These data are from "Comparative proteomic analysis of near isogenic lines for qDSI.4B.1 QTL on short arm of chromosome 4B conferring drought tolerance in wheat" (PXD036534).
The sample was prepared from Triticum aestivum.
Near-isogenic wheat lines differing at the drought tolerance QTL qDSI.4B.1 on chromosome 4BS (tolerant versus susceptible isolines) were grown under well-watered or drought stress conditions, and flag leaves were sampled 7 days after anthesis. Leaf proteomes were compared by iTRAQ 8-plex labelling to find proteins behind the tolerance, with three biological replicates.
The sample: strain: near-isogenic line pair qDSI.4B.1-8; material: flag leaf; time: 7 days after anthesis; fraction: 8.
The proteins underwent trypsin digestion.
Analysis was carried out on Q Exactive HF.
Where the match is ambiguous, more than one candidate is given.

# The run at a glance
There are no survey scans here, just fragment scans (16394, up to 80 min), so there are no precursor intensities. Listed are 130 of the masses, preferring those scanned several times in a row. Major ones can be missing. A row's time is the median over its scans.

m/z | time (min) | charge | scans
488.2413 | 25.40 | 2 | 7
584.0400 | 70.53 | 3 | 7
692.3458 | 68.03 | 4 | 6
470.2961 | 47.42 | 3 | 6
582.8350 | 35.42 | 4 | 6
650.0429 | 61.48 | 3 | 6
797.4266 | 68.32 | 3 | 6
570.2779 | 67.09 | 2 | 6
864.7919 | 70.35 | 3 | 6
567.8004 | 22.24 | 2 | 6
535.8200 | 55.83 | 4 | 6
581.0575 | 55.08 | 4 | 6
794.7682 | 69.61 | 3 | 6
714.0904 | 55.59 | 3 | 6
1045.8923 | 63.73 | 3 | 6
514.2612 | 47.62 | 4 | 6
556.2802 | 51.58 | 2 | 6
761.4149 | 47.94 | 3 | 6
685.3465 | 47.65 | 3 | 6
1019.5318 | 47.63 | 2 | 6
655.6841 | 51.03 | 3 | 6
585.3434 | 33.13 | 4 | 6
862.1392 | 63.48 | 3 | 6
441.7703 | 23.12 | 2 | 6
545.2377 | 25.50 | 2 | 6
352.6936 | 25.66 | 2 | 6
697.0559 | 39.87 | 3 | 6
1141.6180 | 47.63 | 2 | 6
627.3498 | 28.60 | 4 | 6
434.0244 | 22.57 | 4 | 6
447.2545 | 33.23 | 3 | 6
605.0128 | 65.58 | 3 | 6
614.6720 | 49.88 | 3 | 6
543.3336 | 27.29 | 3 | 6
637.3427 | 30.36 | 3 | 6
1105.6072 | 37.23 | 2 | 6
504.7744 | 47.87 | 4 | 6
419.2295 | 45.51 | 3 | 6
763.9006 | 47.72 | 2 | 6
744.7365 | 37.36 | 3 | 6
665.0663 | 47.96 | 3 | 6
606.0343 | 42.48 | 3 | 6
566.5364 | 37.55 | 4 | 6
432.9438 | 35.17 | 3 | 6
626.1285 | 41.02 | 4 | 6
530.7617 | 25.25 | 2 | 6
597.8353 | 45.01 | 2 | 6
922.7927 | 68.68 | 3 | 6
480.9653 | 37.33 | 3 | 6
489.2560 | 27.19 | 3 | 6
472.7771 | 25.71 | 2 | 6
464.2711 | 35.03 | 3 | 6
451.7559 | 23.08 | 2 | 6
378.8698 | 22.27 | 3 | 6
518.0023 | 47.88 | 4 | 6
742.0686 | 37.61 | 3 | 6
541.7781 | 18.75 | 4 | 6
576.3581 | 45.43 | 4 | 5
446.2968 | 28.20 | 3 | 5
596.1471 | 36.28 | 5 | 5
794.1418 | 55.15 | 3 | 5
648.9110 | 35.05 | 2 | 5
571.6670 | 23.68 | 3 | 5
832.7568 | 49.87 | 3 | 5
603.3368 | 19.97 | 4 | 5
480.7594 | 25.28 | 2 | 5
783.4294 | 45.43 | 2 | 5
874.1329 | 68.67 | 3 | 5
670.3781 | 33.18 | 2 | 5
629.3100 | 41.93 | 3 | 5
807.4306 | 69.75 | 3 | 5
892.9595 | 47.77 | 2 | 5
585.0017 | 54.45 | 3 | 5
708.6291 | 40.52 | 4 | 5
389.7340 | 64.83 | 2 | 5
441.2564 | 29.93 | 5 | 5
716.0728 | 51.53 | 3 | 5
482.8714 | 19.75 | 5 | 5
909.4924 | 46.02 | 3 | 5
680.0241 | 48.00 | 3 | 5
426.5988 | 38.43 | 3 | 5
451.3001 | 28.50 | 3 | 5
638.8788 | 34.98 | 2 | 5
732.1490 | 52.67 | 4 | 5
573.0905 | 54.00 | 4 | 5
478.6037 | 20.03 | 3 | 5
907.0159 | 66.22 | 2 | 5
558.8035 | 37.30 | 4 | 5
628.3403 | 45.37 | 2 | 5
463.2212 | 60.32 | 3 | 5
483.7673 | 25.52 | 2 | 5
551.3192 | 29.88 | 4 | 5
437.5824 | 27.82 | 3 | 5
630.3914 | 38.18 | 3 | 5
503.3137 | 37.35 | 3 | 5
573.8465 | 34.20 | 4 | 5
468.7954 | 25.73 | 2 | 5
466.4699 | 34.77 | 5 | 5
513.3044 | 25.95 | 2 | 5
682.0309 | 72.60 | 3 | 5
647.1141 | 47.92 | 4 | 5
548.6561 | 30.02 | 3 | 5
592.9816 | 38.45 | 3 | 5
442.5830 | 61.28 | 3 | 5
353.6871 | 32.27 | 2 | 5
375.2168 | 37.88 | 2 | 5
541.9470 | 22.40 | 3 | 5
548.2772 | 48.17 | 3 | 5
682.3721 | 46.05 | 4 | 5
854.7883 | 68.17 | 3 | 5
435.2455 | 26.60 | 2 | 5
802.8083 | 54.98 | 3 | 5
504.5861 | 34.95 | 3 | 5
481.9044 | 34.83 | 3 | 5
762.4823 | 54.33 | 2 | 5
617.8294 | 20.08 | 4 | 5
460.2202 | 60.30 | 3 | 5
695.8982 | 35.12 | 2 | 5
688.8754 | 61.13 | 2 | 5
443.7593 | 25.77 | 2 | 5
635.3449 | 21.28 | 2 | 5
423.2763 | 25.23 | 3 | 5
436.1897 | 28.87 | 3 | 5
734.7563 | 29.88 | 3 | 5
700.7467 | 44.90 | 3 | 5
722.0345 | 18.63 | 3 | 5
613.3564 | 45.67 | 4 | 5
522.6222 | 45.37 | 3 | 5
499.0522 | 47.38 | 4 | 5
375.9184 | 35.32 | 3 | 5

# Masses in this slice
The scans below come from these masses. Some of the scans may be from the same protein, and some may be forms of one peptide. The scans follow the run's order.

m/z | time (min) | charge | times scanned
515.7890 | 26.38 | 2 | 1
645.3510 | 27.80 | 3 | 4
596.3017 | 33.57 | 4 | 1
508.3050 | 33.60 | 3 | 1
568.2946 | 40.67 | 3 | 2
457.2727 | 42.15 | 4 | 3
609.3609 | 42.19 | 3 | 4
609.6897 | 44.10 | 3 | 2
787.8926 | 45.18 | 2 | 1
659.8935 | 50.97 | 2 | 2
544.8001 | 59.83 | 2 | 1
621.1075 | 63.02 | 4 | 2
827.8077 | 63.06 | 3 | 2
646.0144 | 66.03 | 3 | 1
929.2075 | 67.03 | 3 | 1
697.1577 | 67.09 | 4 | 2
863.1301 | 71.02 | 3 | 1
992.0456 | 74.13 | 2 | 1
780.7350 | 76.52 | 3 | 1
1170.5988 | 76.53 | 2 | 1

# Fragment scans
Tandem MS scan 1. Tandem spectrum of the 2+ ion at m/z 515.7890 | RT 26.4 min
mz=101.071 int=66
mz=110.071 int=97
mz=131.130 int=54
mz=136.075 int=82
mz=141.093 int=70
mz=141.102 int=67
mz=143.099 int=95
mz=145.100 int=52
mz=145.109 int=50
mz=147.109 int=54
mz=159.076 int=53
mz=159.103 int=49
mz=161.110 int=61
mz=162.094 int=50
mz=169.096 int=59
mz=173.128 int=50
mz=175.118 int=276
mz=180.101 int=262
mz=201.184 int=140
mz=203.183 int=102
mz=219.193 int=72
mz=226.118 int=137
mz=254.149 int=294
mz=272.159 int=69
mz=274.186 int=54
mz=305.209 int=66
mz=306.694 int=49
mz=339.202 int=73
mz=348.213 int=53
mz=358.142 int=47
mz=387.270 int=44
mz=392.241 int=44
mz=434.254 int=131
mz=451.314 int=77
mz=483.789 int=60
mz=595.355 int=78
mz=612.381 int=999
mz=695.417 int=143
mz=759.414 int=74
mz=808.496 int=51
Labelled peaks:
175.118: y1 +R
274.186: y2 +V
387.270: y3 +I
612.381: y5 +PQ
306.694: y5++
759.414: y6 +M[+15.9949]
159.076: b2 +AS
272.159: b3 +L
595.355: y5-NH3
695.417: y6-CH4SO
808.496: y7-CH4SO
254.149: b3-H2O
483.789: parent-CH4SO++
226.118: int. PQ
339.202: int. PQI
101.071: imm Q
Candidate sequences:
  ASLM[+15.9949]PQIVR: 99%

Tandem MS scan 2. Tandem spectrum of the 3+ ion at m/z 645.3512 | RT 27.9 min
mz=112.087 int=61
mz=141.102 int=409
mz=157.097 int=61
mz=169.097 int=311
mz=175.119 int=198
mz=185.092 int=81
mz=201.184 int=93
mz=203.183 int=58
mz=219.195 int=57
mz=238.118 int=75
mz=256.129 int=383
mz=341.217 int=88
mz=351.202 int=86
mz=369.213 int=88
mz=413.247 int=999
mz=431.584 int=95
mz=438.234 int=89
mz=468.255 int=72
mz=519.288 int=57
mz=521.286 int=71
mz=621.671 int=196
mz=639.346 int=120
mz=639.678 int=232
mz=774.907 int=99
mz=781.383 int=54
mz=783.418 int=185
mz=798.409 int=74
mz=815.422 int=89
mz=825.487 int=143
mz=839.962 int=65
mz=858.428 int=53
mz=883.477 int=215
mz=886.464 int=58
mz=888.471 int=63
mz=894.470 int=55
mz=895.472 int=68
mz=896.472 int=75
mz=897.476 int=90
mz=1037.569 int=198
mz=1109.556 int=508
Labelled peaks: none
Candidate sequences: no confident match

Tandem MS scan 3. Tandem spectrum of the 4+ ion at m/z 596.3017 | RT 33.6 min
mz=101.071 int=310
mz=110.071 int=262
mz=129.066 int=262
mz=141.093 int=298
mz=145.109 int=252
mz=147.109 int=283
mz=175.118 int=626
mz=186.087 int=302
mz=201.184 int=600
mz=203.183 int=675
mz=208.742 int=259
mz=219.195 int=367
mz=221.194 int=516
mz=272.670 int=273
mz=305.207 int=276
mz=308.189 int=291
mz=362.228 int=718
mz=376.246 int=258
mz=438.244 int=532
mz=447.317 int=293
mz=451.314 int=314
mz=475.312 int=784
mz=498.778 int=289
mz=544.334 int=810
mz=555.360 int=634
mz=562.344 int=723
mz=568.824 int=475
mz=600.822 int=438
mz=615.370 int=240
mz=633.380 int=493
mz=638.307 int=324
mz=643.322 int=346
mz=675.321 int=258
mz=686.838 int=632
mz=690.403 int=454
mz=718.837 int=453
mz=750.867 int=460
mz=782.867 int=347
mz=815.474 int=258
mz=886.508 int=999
Labelled peaks:
451.314: y1 +K[+304.2054]
498.778: y6++
600.822: y8++ +GF
675.321: y9++ +C[+45.9877]
718.837: y10++ +S
782.867: y12++ +GA
362.228: b1 +[+304.2054]-G
475.312: b2 +I
562.344: b3 +S
633.380: b4 +A
690.403: b5 +G
568.824: y8-CH4SO++
643.322: y9-CH4SO++
686.838: y10-CH4SO++
750.867: y12-CH4SO++
544.334: b3-H2O
615.370: b4-H2O
447.317: a2
101.071: imm Q
305.207: cleaved tag
Candidate sequences:
  [+304.2054]-GISAGQGASC[+45.9877]GFGM[+15.9949]RGQK[+304.2054]: 99%

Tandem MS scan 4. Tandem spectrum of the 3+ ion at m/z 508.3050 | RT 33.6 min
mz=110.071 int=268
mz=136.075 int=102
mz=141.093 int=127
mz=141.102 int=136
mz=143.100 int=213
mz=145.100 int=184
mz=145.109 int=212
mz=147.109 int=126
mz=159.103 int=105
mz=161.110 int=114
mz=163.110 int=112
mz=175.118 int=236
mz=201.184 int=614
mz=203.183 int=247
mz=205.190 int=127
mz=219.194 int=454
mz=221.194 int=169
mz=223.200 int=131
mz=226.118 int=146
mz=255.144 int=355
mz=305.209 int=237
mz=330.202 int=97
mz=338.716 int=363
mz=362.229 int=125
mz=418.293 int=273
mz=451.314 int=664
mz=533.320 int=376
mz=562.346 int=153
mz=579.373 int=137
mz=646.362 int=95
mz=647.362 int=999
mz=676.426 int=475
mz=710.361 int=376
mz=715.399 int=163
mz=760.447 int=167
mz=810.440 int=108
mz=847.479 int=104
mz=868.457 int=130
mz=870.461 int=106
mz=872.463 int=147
Labelled peaks:
451.314: y1 +K[+304.2054]
579.373: y2 +Q
676.426: y3 +P
338.716: y3++
418.293: b1 +[+304.2054]-L
533.320: b2 +D
647.362: b3 +N
760.447: b4 +L
847.479: b5 +S
562.346: y2-NH3
330.202: y3-NH3++
226.118: int. PQ
305.209: cleaved tag
Candidate sequences:
  [+304.2054]-LDNLSPQK[+304.2054]: 99%

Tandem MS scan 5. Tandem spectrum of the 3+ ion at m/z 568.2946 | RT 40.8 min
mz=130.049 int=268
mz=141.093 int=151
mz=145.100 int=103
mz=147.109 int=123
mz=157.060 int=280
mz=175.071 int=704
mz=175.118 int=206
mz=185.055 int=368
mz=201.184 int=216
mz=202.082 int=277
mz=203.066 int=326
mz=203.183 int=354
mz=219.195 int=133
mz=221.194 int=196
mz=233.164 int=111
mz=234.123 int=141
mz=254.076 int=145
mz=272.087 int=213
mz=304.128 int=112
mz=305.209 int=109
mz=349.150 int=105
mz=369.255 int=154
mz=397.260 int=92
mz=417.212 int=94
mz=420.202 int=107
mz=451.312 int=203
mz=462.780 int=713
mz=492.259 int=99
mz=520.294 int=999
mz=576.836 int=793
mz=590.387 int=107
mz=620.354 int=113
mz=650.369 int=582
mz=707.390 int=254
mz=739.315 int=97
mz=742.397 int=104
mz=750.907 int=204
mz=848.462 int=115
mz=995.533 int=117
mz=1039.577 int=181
Labelled peaks:
451.312: y1 +K[+304.2054]
397.260: y4++ +SVR
462.780: y5++ +M
1039.577: y6 +D
520.294: y6++
576.836: y7++ +I
650.369: y8++ +F
707.390: y9++ +N
750.907: y10++ +S
203.066: b2 +DS
590.387: y2-NH3
742.397: y10-NH3++
185.055: b2-H2O
272.087: b3-H2O
175.071: a2
202.082: int. SN
349.150: int. SNF
305.209: cleaved tag
Candidate sequences:
  DSSNFIDMSVRK[+304.2054]: 99%

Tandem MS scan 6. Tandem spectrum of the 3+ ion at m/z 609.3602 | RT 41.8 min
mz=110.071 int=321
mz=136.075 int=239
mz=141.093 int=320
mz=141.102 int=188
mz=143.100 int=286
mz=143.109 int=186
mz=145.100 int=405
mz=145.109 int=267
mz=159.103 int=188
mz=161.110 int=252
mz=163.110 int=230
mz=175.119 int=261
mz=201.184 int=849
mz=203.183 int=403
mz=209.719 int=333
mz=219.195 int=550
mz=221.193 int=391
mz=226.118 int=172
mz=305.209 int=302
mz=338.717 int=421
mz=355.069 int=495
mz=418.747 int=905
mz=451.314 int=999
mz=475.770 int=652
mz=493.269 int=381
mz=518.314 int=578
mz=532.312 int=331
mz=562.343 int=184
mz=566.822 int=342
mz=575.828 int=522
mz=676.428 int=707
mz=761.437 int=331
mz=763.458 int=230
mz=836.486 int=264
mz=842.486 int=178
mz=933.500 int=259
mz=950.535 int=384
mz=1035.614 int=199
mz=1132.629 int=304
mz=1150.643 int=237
Compared with scan 4, this peptide measures about 303.17 Da heavier. Recurring here: scan 4's y1, y3 and y3++. Moved by the same mass: that scan's b2 to 836.486 (b4 here), b3 to 950.535 (b5 here), b5 to 1150.643 (b7 here).
Labelled peaks:
451.314: y1 +K[+304.2054]
676.428: y3 +PQ
338.717: y3++
763.458: y4 +S
836.486: b4
418.747: b4++
950.535: b5 +N
475.770: b5++
532.312: b6++ +L
1150.643: b7 +S
575.828: b7++
562.343: y2-NH3
933.500: b5-NH3
1132.629: b7-H2O
566.822: b7-H2O++
226.118: int. PQ
305.209: cleaved tag
Candidate sequences:
  [+304.2054]-FRLDNLSPQK[+304.2054]: 99%

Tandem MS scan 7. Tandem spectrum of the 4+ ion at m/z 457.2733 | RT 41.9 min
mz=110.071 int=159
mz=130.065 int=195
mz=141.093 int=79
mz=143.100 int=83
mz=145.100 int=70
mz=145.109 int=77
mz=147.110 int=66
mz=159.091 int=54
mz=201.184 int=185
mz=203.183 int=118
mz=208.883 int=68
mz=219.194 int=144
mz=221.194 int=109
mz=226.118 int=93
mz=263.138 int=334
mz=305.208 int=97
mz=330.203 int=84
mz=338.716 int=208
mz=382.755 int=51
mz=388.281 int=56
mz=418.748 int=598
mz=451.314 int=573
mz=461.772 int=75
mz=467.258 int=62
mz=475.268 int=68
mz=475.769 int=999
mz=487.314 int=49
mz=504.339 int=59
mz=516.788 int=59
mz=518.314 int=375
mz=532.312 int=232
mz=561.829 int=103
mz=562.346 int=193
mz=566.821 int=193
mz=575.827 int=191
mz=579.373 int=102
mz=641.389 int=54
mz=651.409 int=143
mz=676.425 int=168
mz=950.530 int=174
The same neutral mass as scan 6, at another charge and at about the same time. Recurring here: scan 6's b4++, b5, b5++, b6++, b7++, y1, y3 and y3++.
Labelled peaks:
451.314: y1 +K[+304.2054]
579.373: y2 +Q
676.425: y3 +P
338.716: y3++
418.748: b4++
950.530: b5 +N
475.769: b5++
532.312: b6++ +L
575.827: b7++ +S
562.346: y2-NH3
330.203: y3-NH3++
467.258: b5-NH3++
566.821: b7-H2O++
226.118: int. PQ
Candidate sequences:
  [+304.2054]-FRLDNLSPQK[+304.2054]: 99%

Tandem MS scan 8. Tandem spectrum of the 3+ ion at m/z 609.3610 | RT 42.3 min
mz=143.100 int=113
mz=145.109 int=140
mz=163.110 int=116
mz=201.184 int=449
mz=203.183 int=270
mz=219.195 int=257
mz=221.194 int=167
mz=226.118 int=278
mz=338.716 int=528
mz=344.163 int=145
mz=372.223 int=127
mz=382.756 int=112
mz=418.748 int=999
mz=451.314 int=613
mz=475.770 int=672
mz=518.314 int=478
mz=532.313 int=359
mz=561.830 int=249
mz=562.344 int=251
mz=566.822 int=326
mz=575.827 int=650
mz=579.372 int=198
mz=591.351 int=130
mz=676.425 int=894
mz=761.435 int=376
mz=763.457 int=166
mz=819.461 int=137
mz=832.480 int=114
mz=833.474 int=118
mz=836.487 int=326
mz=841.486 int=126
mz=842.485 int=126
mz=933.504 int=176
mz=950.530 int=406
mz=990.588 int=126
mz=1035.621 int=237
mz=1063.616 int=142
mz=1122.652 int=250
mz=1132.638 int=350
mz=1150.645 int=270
The same precursor as scan 6. The peaks in common include that scan's b5++, b6++, b7, b7++, y1, y3, y3++ and y4.
Labelled peaks:
451.314: y1 +K[+304.2054]
579.372: y2 +Q
676.425: y3 +P
338.716: y3++
763.457: y4 +S
990.588: y6 +NL
836.487: b4
418.748: b4++
950.530: b5 +N
475.770: b5++
1063.616: b6 +L
532.313: b6++
1150.645: b7 +S
575.827: b7++
562.344: y2-NH3
591.351: b2-NH3
819.461: b4-NH3
933.504: b5-NH3
1132.638: b7-H2O
566.822: b7-H2O++
1035.621: a6
1122.652: a7
226.118: int. PQ
Candidate sequences:
  [+304.2054]-FRLDNLSPQK[+304.2054]: 99%

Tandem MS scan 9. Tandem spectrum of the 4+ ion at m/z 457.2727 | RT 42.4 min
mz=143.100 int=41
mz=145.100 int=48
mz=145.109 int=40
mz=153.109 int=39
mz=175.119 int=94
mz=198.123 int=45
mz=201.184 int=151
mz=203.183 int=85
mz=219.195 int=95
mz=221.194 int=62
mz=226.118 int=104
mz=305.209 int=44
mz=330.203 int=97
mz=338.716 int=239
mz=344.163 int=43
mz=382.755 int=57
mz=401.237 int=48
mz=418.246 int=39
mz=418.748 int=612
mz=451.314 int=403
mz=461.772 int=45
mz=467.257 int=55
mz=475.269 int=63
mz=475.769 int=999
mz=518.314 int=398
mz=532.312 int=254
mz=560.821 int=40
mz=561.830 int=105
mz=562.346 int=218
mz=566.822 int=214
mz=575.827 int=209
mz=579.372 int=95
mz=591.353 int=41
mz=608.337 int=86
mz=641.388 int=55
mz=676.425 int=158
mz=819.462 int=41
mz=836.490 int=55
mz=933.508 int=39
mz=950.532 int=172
Same neutral mass as scan 8, in a different charge state and at about the same time. Recurring here: that scan's b5, b5++, b6++, b7++, y1, y2, y3 and y3++.
Labelled peaks:
451.314: y1 +K[+304.2054]
579.372: y2 +Q
676.425: y3 +P
338.716: y3++
836.490: b4
418.748: b4++
950.532: b5 +N
475.769: b5++
532.312: b6++ +L
575.827: b7++ +S
562.346: y2-NH3
330.203: y3-NH3++
591.353: b2-NH3
819.462: b4-NH3
933.508: b5-NH3
467.257: b5-NH3++
566.822: b7-H2O++
198.123: int. PQ-CO
226.118: int. PQ
305.209: cleaved tag
Candidate sequences:
  [+304.2054]-FRLDNLSPQK[+304.2054]: 99%

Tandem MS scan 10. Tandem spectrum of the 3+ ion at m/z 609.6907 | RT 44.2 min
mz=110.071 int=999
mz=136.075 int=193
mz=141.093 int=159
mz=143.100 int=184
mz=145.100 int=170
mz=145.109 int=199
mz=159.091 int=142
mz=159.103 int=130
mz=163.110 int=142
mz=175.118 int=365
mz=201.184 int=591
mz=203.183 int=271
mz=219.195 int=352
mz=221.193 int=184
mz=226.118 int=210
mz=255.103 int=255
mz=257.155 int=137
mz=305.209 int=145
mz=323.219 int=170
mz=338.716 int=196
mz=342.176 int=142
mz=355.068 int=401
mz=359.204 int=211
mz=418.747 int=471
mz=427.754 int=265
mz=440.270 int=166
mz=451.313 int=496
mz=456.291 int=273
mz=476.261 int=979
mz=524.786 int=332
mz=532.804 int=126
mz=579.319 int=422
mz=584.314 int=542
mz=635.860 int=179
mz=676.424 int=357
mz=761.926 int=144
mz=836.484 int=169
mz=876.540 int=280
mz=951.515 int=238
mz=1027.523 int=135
Relative to scan 7, this peptide measures about 0.99 Da heavier. Recurring here: that scan's b4++, y1, y3 and y3++. Moved by the same mass, divided by the ion's charge: that scan's b5 to 951.515, b5++ to 476.261, b6++ to 532.804.
Labelled peaks:
451.313: y1 +K[+304.2054]
676.424: y3 +PQ
338.716: y3++
876.540: y5 +LS
836.484: b4
418.747: b4++
951.515: b5 +N[+0.9840]
476.261: b5++
532.804: b6++ +L
305.209: cleaved tag
Candidate sequences:
  [+304.2054]-FRLDN[+0.9840]LSPQK[+304.2054]: 95%

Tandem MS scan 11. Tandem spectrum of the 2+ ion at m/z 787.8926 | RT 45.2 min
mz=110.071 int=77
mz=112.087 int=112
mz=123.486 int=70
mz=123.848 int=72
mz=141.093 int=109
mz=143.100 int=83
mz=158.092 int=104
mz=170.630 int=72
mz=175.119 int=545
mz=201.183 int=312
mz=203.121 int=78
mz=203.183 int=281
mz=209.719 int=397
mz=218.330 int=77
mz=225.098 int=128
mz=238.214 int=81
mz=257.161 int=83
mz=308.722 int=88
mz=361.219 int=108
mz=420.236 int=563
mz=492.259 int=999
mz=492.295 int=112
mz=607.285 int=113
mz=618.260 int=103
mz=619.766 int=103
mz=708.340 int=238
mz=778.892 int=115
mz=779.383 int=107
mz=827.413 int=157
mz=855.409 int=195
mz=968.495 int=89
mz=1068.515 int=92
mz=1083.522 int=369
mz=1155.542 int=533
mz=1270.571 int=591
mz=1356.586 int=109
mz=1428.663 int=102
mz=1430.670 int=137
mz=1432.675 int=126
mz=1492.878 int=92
Labelled peaks:
175.119: y1 +R
361.219: y3 +SV
492.259: y4 +M
607.285: y5 +D
1068.515: y9
1155.542: y10 +S
420.236: b1 +[+304.2054]-D
708.340: b4 +SSN
855.409: b5 +F
968.495: b6 +I
1083.522: b7 +D
158.092: y1-NH3
257.161: y2-NH3
827.413: a5
778.892: parent-H2O++
779.383: parent-NH3++
112.087: imm R-NH3
Candidate sequences:
  [+304.2054]-DSSNFIDMSVR: 99%

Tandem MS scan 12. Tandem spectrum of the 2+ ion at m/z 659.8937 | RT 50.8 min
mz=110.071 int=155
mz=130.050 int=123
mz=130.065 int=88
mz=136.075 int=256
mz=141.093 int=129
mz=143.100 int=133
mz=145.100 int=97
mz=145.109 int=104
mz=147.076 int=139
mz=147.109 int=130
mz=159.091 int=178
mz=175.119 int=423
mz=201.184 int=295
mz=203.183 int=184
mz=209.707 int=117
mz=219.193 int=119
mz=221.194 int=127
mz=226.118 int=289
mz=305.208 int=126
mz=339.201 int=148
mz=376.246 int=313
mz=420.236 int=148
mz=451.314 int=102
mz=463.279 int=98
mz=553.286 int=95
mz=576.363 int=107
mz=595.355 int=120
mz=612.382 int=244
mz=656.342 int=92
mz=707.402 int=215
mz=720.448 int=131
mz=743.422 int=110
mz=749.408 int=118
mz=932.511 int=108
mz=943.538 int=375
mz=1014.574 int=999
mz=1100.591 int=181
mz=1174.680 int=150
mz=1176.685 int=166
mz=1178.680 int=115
Labelled peaks:
175.119: y1 +R
612.382: y5
743.422: y6 +M
943.538: y8 +SL
376.246: b1 +[+304.2054]-A
463.279: b2 +S
576.363: b3 +L
707.402: b4 +M
932.511: b6 +PQ
595.355: y5-NH3
339.201: int. PQI
Candidate sequences:
  [+304.2054]-ASLMPQIVR: 99%

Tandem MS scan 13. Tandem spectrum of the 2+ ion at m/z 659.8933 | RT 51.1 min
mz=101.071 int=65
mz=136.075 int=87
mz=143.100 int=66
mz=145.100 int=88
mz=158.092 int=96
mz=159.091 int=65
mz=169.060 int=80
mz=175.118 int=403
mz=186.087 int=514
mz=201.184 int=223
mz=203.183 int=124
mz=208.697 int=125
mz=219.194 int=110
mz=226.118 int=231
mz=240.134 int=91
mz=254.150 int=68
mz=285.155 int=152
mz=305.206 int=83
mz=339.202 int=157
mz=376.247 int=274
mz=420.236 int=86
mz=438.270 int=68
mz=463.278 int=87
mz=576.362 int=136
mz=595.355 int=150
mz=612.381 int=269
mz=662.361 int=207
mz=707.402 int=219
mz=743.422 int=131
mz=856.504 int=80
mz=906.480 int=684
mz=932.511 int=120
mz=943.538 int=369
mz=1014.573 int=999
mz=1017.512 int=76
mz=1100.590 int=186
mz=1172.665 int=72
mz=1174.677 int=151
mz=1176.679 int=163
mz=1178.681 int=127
The same precursor as scan 12 and at about the same time. Recurring here: scan 12's b2, b3, b4, b6, y1, y5, y6 and y8.
Labelled peaks:
175.118: y1 +R
612.381: y5
743.422: y6 +M
856.504: y7 +L
943.538: y8 +S
376.247: b1 +[+304.2054]-A
463.278: b2 +S
576.362: b3 +L
707.402: b4 +M
932.511: b6 +PQ
158.092: y1-NH3
595.355: y5-NH3
420.236: y7-NH3++
339.202: int. PQI
438.270: int. PQIV
101.071: imm Q
Candidate sequences:
  [+304.2054]-ASLMPQIVR: 99%

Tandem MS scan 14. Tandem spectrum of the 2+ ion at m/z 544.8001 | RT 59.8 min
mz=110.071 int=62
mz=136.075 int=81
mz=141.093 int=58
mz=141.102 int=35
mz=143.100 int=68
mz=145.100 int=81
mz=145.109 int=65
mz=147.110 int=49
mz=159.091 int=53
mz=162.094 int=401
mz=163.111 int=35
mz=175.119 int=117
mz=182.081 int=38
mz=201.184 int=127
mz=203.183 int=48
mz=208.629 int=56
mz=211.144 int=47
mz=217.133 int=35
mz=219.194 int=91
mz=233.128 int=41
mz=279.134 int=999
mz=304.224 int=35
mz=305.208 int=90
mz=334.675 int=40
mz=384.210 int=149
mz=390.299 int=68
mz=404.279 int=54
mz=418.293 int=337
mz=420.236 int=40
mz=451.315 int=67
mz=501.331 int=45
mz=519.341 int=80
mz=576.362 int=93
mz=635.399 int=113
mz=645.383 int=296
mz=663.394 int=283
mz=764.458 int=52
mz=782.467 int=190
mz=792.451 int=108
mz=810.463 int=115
Labelled peaks:
182.081: y1 +Y
279.134: y2 +P
418.293: b1 +[+304.2054]-L
519.341: b2 +T
576.362: b3 +G
663.394: b4 +S
810.463: b5 +F
501.331: b2-H2O
645.383: b4-H2O
792.451: b5-H2O
390.299: a1
635.399: a4
782.467: a5
136.075: imm Y
305.208: cleaved tag
Candidate sequences:
  [+304.2054]-LTGSFPY: 99%

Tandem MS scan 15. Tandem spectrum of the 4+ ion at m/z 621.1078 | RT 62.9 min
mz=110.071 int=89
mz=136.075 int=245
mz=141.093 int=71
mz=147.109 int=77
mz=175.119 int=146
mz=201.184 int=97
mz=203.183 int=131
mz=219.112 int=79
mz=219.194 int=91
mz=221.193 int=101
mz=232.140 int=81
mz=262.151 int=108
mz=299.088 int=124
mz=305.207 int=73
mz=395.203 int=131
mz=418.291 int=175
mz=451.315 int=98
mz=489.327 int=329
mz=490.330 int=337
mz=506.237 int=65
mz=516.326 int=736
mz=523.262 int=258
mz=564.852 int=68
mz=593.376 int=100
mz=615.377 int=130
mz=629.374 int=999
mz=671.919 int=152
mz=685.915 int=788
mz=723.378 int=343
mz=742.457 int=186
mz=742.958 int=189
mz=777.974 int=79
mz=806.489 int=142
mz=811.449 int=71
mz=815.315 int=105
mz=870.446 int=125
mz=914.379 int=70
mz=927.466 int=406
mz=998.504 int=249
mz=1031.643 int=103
Labelled peaks:
175.119: y1 +R
232.140: y2 +G
395.203: y3 +Y
523.262: y4 +Q
723.378: y6 +TV
870.446: y7 +F
927.466: y8 +G
998.504: y9 +A
1031.643: b6
516.326: b6++
564.852: b7++ +P
629.374: b8++ +E
685.915: b9++ +L
742.457: b10++ +I
777.974: b11++ +A
806.489: b12++ +G
506.237: y4-NH3
136.075: imm Y
742.958: b10++ 13C
Candidate sequences:
  IK[+304.2054]TRLDPELIAGFTVQYGR: 99%

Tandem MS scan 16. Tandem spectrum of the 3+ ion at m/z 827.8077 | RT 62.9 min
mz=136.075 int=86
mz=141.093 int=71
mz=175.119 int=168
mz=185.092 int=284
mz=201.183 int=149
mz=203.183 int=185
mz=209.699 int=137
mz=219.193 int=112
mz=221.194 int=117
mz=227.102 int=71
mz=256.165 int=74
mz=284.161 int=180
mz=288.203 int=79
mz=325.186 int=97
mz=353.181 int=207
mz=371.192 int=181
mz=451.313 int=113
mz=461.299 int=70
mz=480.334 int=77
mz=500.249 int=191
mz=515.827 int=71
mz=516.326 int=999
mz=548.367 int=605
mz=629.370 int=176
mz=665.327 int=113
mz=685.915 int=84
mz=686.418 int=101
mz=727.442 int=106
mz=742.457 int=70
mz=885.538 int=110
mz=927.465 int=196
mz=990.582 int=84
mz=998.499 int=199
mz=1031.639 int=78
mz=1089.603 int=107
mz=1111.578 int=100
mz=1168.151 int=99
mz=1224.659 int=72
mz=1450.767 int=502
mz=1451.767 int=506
Same neutral mass as scan 15, at another charge and at about the same time. The peaks in common include that scan's b6, b6++, b8++, b9++, b10++, y1, y8 and y9.
Labelled peaks:
175.119: y1 +R
927.465: y8
998.499: y9 +A
1111.578: y10 +I
1224.659: y11 +L
1450.767: y13 +PE
1031.639: b6
516.326: b6++
629.370: b8++ +PE
685.915: b9++ +L
742.457: b10++ +I
353.181: y6-H2O++
227.102: int. PE
136.075: imm Y
686.418: b9++ 13C
1451.767: y13 13C
Candidate sequences:
  IK[+304.2054]TRLDPELIAGFTVQYGR: 90%

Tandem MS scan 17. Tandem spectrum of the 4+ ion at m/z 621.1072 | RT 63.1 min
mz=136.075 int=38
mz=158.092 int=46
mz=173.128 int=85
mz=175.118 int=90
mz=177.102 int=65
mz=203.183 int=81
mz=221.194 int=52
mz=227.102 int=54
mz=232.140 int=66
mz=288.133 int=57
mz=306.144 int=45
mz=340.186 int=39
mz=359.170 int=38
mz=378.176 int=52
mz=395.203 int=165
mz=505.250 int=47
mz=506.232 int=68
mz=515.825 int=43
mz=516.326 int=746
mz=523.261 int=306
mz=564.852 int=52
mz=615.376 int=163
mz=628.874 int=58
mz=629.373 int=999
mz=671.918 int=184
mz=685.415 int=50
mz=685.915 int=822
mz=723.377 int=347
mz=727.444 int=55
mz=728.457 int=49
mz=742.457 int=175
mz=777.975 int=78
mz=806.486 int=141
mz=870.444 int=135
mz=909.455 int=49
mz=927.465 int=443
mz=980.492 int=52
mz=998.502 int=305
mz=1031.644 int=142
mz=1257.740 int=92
The same neutral mass as scan 16, in a different charge state and at about the same time. The peaks in common include scan 16's b6, b6++, b8++, b9++, b10++, y1, y8 and y9.
Labelled peaks:
175.118: y1 +R
232.140: y2 +G
395.203: y3 +Y
523.261: y4 +Q
723.377: y6 +TV
870.444: y7 +F
927.465: y8 +G
998.502: y9 +A
1031.644: b6
516.326: b6++
564.852: b7++ +P
1257.740: b8 +E
629.373: b8++
685.915: b9++ +L
742.457: b10++ +I
777.975: b11++ +A
806.486: b12++ +G
158.092: y1-NH3
378.176: y3-NH3
505.250: y4-H2O
506.232: y4-NH3
909.455: y8-H2O
980.492: y9-H2O
227.102: int. PE
288.133: int. GFT-H2O
306.144: int. GFT
340.186: int. PEL
136.075: imm Y
Candidate sequences:
  IK[+304.2054]TRLDPELIAGFTVQYGR: 99%

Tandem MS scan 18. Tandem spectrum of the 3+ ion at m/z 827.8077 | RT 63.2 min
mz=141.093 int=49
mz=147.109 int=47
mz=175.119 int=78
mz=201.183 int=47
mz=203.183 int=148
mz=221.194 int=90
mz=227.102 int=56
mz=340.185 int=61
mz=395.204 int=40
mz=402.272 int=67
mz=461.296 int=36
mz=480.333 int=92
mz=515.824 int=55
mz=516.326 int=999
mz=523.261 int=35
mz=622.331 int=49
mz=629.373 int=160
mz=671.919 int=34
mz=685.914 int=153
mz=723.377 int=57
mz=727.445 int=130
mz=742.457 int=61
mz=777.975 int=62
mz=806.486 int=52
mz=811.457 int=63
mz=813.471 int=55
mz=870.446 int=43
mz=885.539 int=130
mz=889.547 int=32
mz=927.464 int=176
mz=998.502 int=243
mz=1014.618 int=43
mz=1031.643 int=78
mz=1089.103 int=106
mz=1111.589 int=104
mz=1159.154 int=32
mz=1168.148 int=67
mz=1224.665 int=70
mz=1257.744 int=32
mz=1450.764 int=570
The same precursor as scan 16 and at about the same time. Recurring here: that scan's b9++, b10++, y1, y8, y9, y10, y11 and y13.
Labelled peaks:
175.119: y1 +R
395.204: y3 +YG
523.261: y4 +Q
622.331: y5 +V
723.377: y6 +T
870.446: y7 +F
927.464: y8 +G
998.502: y9 +A
1111.589: y10 +I
1224.665: y11 +L
1450.764: y13 +PE
402.272: b4++
1031.643: b6 +LD
516.326: b6++
1257.744: b8 +PE
629.373: b8++
685.914: b9++ +L
742.457: b10++ +I
777.975: b11++ +A
806.486: b12++ +G
1014.618: b6-NH3
227.102: int. PE
340.185: int. PEL
Candidate sequences:
  IK[+304.2054]TRLDPELIAGFTVQYGR: 99%

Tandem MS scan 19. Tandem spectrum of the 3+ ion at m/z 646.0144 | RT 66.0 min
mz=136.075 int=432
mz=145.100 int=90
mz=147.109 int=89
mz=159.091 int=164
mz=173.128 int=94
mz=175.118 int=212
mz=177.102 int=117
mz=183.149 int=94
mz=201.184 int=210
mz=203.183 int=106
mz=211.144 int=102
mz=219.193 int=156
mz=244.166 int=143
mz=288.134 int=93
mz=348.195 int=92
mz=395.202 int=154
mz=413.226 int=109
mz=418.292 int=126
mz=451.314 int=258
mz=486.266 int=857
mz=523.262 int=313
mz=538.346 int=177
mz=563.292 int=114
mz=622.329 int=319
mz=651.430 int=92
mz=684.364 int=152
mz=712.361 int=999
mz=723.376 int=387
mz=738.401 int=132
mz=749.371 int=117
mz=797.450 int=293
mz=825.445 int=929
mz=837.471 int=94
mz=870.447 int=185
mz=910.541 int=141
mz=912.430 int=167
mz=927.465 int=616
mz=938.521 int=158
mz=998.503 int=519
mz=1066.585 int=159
Compared with scan 17, the neutral mass is about 545.38 Da lighter. Shared peaks include that scan's y1, y3, y4, y6, y7, y8 and y9. Shifted by that mass, divided by the ion's charge: that scan's b6 to 486.266 (b4 here), b8 to 712.361 (b6 here), b9++ to 413.226 (b7++ here).
Labelled peaks:
175.118: y1 +R
395.202: y3 +YG
523.262: y4 +Q
622.329: y5 +V
723.376: y6 +T
870.447: y7 +F
927.465: y8 +G
998.503: y9 +A
486.266: b4
712.361: b6 +PE
825.445: b7 +L
413.226: b7++
938.521: b8 +I
1066.585: b10 +AG
684.364: a6
797.450: a7
136.075: imm Y
Candidate sequences:
  TRLDPELIAGFTVQYGR: 99%

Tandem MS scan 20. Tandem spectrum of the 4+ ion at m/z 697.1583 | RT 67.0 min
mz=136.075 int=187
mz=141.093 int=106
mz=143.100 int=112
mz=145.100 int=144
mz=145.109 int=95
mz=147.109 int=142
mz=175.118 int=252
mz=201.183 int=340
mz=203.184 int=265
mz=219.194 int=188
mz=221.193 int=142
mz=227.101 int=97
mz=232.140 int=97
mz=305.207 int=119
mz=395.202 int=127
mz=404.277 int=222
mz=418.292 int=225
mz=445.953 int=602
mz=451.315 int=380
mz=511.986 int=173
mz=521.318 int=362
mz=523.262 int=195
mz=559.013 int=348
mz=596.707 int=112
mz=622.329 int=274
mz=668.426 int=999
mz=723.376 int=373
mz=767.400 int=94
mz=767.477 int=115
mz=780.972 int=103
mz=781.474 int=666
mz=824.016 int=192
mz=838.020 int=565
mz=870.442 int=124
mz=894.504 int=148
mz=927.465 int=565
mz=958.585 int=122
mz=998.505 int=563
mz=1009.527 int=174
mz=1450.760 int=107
Against scan 15, the neutral mass is about 304.20 Da heavier. The peaks in common include scan 15's y1, y2, y3, y4, y6, y7, y8 and y9. Shifted by that mass, divided by the ion's charge: that scan's b6++ to 668.426, b8++ to 781.474, b9++ to 838.020, b12++ to 958.585.
Labelled peaks:
175.118: y1 +R
232.140: y2 +G
395.202: y3 +Y
523.262: y4 +Q
622.329: y5 +V
723.376: y6 +T
870.442: y7 +F
927.465: y8 +G
998.505: y9 +A
1450.760: y13
418.292: b1 +[+304.2054]-I
668.426: b6++
445.953: b6+++
781.474: b8++ +PE
521.318: b8+++
838.020: b9++ +L
559.013: b9+++
596.707: b10+++ +I
958.585: b12++ +AG
227.101: int. PE
136.075: imm Y
Candidate sequences:
  [+304.2054]-IK[+304.2054]TRLDPELIAGFTVQYGR: 99%

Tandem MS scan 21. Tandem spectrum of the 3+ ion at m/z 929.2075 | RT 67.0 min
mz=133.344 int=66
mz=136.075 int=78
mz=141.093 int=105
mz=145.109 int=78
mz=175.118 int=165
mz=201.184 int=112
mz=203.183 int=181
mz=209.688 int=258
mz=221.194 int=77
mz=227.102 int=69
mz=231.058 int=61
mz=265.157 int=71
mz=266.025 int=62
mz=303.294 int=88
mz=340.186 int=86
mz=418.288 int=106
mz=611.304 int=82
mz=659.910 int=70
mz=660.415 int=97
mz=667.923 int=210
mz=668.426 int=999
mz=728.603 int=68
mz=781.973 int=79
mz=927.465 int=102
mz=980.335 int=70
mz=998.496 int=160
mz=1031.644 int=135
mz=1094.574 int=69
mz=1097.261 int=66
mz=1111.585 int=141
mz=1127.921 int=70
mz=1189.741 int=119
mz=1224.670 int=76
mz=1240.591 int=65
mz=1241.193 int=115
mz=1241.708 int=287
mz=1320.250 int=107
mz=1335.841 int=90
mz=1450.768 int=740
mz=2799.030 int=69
Same neutral mass as scan 20, at another charge and at about the same time. Shared peaks include scan 20's b6++, y1, y8, y9 and y13.
Labelled peaks:
175.118: y1 +R
927.465: y8
998.496: y9 +A
1111.585: y10 +I
1224.670: y11 +L
1450.768: y13 +PE
1335.841: b6
668.426: b6++
1094.574: y10-NH3
659.910: b6-NH3++
227.102: int. PE
340.186: int. PEL
136.075: imm Y
660.415: b6-NH3++ 13C
Candidate sequences:
  [+304.2054]-IK[+304.2054]TRLDPELIAGFTVQYGR: 90%

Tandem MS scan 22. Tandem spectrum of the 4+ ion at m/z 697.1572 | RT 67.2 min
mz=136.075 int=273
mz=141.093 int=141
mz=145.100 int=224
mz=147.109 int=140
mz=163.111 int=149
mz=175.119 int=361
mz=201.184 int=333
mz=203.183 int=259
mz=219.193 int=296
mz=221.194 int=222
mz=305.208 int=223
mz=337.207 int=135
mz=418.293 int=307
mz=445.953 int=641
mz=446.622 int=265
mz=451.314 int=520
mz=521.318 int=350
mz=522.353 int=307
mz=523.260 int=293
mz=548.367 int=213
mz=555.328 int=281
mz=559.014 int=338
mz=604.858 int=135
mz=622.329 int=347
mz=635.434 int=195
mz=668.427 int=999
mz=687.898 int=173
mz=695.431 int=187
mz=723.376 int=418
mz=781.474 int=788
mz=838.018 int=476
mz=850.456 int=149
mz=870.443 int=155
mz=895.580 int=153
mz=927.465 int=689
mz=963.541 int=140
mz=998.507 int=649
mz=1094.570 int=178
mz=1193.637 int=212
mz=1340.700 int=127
The same neutral mass as scan 21, in a different charge state and at about the same time. Shared peaks include that scan's b6++, y1, y8 and y9.
Labelled peaks:
175.119: y1 +R
523.260: y4 +QYG
622.329: y5 +V
723.376: y6 +T
870.443: y7 +F
927.465: y8 +G
998.507: y9 +A
418.293: b1 +[+304.2054]-I
668.427: b6++
445.953: b6+++
781.474: b8++ +PE
521.318: b8+++
838.018: b9++ +L
559.014: b9+++
1094.570: y10-NH3
136.075: imm Y
Candidate sequences:
  [+304.2054]-IK[+304.2054]TRLDPELIAGFTVQYGR: 99%

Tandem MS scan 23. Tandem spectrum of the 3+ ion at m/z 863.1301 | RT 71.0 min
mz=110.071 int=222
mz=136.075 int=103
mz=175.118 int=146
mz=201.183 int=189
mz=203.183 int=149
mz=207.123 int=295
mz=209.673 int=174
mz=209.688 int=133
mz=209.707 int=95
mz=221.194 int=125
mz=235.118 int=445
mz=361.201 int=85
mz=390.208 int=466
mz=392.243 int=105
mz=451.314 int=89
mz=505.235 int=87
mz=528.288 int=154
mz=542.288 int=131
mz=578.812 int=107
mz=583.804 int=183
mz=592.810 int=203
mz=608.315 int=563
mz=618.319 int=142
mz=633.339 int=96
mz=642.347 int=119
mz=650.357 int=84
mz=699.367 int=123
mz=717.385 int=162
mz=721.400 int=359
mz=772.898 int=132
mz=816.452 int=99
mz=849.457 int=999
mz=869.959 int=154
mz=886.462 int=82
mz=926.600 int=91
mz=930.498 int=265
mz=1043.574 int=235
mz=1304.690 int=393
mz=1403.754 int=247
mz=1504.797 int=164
Labelled peaks:
175.118: y1 +R
390.208: y3 +NT
505.235: y4 +D
618.319: y5 +I
717.385: y6 +V
816.452: y7 +V
930.498: y8 +N
1043.574: y9 +L
1304.690: y11 +NF
1403.754: y12 +V
1504.797: y13 +T
869.959: y15++ +PH
392.243: b1 +[+304.2054]-S
608.315: b3 +SE
721.400: b4 +L
849.457: b5 +Q
542.288: b7++ +PH
592.810: b8++ +T
642.347: b9++ +V
699.367: b10++ +N
772.898: b11++ +F
886.462: b13++ +LN
583.804: b8-H2O++
633.339: b9-H2O++
207.123: int. PH-CO
235.118: int. PH
110.071: imm H
Candidate sequences:
  [+304.2054]-SSELQPHTVNFLNVVIDNTR: 99%

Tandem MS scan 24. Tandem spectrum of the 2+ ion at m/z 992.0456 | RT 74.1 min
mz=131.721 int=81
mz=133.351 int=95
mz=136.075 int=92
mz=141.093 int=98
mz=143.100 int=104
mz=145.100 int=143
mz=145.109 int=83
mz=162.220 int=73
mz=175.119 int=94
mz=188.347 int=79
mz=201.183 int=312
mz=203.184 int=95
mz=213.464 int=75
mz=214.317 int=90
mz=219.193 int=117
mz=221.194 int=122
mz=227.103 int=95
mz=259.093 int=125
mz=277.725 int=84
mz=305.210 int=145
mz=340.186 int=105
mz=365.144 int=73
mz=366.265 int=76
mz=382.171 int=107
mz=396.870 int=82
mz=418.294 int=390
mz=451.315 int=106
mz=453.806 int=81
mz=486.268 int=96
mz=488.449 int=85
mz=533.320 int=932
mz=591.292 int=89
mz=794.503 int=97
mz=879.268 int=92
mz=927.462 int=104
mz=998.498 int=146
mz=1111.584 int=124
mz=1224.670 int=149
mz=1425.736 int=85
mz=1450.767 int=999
Compared with scan 19, this peptide measures about 47.06 Da heavier. Shared peaks include that scan's y1, y8 and y9. Shifted by that mass: scan 19's b4 to 533.320 (b2 here).
Labelled peaks:
175.119: y1 +R
927.462: y8
998.498: y9 +A
1111.584: y10 +I
1224.670: y11 +L
1450.767: y13 +PE
418.294: b1 +[+304.2054]-L
533.320: b2 +D
227.103: int. PE
340.186: int. PEL
136.075: imm Y
305.210: cleaved tag
Candidate sequences:
  [+304.2054]-LDPELIAGFTVQYGR: 95%

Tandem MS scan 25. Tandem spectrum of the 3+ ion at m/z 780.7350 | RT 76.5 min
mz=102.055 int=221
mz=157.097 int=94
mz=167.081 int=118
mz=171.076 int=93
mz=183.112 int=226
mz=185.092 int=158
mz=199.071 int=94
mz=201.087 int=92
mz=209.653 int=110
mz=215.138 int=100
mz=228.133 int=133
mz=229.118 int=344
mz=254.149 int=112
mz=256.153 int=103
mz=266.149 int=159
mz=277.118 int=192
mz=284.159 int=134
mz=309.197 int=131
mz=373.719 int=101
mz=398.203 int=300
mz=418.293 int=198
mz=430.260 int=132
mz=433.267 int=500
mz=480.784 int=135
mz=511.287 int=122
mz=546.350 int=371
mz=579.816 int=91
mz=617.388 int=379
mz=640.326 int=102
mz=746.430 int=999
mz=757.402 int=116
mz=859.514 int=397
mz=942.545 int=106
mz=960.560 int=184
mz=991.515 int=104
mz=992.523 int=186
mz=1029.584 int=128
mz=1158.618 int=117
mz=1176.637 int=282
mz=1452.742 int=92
Labelled peaks:
757.402: y7
433.267: b1 +[+304.2054]-Q
546.350: b2 +I
617.388: b3 +A
746.430: b4 +E
859.514: b5 +I
960.560: b6 +T
1176.637: b8 +SE
1452.742: b10 +FE
229.118: y2-H2O
942.545: b6-H2O
1029.584: b7-H2O
1158.618: b8-H2O
157.097: int. PS-CO
167.081: int. PS-H2O
185.092: int. PS
201.087: int. AE
215.138: int. IT
228.133: int. NL
266.149: int. PSV-H2O
277.118: int. EF
284.159: int. PSV
398.203: int. PSVN
511.287: int. PSVNL
640.326: int. PSVNLE
102.055: imm E
Candidate sequences:
  [+304.2054]-QIAEITSEFEMPSVNLEV: 99%

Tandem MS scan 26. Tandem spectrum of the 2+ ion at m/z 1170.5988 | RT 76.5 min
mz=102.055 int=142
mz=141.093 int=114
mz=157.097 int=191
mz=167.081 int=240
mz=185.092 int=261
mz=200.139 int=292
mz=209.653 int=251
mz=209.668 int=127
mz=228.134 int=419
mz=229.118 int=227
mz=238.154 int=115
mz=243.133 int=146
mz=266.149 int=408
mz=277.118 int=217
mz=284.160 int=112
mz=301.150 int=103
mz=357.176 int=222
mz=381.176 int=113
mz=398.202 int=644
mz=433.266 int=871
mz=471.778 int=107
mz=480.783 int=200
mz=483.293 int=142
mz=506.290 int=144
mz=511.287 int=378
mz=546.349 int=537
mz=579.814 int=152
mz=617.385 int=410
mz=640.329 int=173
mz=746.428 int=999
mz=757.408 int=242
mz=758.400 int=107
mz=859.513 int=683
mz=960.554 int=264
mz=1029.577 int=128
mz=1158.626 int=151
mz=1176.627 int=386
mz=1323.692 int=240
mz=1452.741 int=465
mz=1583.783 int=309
Same neutral mass as scan 25, in a different charge state and at about the same time. The peaks in common include scan 25's b2, b3, b4, b5, b6, b8, b10 and y7.
Labelled peaks:
757.408: y7
433.266: b1 +[+304.2054]-Q
546.349: b2 +I
617.385: b3 +A
746.428: b4 +E
859.513: b5 +I
960.554: b6 +T
1176.627: b8 +SE
1323.692: b9 +F
1452.741: b10 +E
1583.783: b11 +M
229.118: y2-H2O
1029.577: b7-H2O
1158.626: b8-H2O
157.097: int. PS-CO
167.081: int. PS-H2O
185.092: int. PS
200.139: int. NL-CO
228.134: int. NL
243.133: int. EI
266.149: int. PSV-H2O
277.118: int. EF
284.160: int. PSV
398.202: int. PSVN
102.055: imm E
Candidate sequences:
  [+304.2054]-QIAEITSEFEMPSVNLEV: 99%

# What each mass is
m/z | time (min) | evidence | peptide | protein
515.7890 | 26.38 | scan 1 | ASLM[+15.9949]PQIVR | ATP synthase delta chain, chloroplastic (A0A3B6NUT1)
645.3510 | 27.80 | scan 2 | unassigned | -
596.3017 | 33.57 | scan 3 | [+304.2054]-GISAGQGASC[+45.9877]GFGM[+15.9949]RGQK[+304.2054] | Large ribosomal subunit protein uL15/eL18 domain-containing protein (A0A9R1GXB4)
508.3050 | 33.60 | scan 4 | [+304.2054]-LDNLSPQK[+304.2054] | Large ribosomal subunit protein uL15/eL18 domain-containing protein (A0A9R1GXB4)
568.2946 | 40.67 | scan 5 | DSSNFIDMSVRK[+304.2054] | ATP synthase delta chain, chloroplastic (A0A3B6NUT1)
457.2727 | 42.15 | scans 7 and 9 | [+304.2054]-FRLDNLSPQK[+304.2054] | Large ribosomal subunit protein uL15/eL18 domain-containing protein (A0A9R1GXB4)
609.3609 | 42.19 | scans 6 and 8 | [+304.2054]-FRLDNLSPQK[+304.2054] | Large ribosomal subunit protein uL15/eL18 domain-containing protein (A0A9R1GXB4)
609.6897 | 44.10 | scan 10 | [+304.2054]-FRLDN[+0.9840]LSPQK[+304.2054] | Large ribosomal subunit protein uL15/eL18 domain-containing protein (A0A9R1GXB4)
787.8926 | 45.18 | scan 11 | [+304.2054]-DSSNFIDMSVR | ATP synthase delta chain, chloroplastic (A0A3B6NUT1)
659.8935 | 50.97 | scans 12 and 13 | [+304.2054]-ASLMPQIVR | ATP synthase delta chain, chloroplastic (A0A3B6NUT1)
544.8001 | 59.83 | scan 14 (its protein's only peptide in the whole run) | [+304.2054]-LTGSFPY | LIM zinc-binding domain-containing protein (A0A3B6LGZ6) (rests on one peptide)
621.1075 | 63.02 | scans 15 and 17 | IK[+304.2054]TRLDPELIAGFTVQYGR | ATP synthase delta chain, chloroplastic (A0A3B6NUT1)
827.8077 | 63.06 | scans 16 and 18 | IK[+304.2054]TRLDPELIAGFTVQYGR | ATP synthase delta chain, chloroplastic (A0A3B6NUT1)
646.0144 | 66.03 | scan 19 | TRLDPELIAGFTVQYGR | ATP synthase delta chain, chloroplastic (A0A3B6NUT1)
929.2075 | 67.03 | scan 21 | [+304.2054]-IK[+304.2054]TRLDPELIAGFTVQYGR | ATP synthase delta chain, chloroplastic (A0A3B6NUT1)
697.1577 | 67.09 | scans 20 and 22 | [+304.2054]-IK[+304.2054]TRLDPELIAGFTVQYGR | ATP synthase delta chain, chloroplastic (A0A3B6NUT1)
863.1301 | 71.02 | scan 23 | [+304.2054]-SSELQPHTVNFLNVVIDNTR | ATP synthase delta chain, chloroplastic (A0A3B6NUT1)
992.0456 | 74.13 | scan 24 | [+304.2054]-LDPELIAGFTVQYGR | ATP synthase delta chain, chloroplastic (A0A3B6NUT1)
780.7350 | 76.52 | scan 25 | [+304.2054]-QIAEITSEFEMPSVNLEV | ATP synthase delta chain, chloroplastic (A0A3B6NUT1)
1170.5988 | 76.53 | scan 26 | [+304.2054]-QIAEITSEFEMPSVNLEV | ATP synthase delta chain, chloroplastic (A0A3B6NUT1)

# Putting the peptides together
- Scans 1, 5, 11, 12, 13, 15, 16, 17, 18, 19, 20, 21, 22, 23, 24, 25 and 26: 8 peptides of ATP synthase delta chain, chloroplastic (LOC123128356, A0A3B6NUT1). These scans cover residues 128-156 and 202-250 of its 250 residues.
- Scans 3, 4, 6, 7, 8, 9 and 10: 3 peptides of Large ribosomal subunit protein uL15/eL18 domain-containing protein (CFC21_062479, A0A9R1GXB4). These scans cover residues 73-82 and 94-111 of its 265 residues.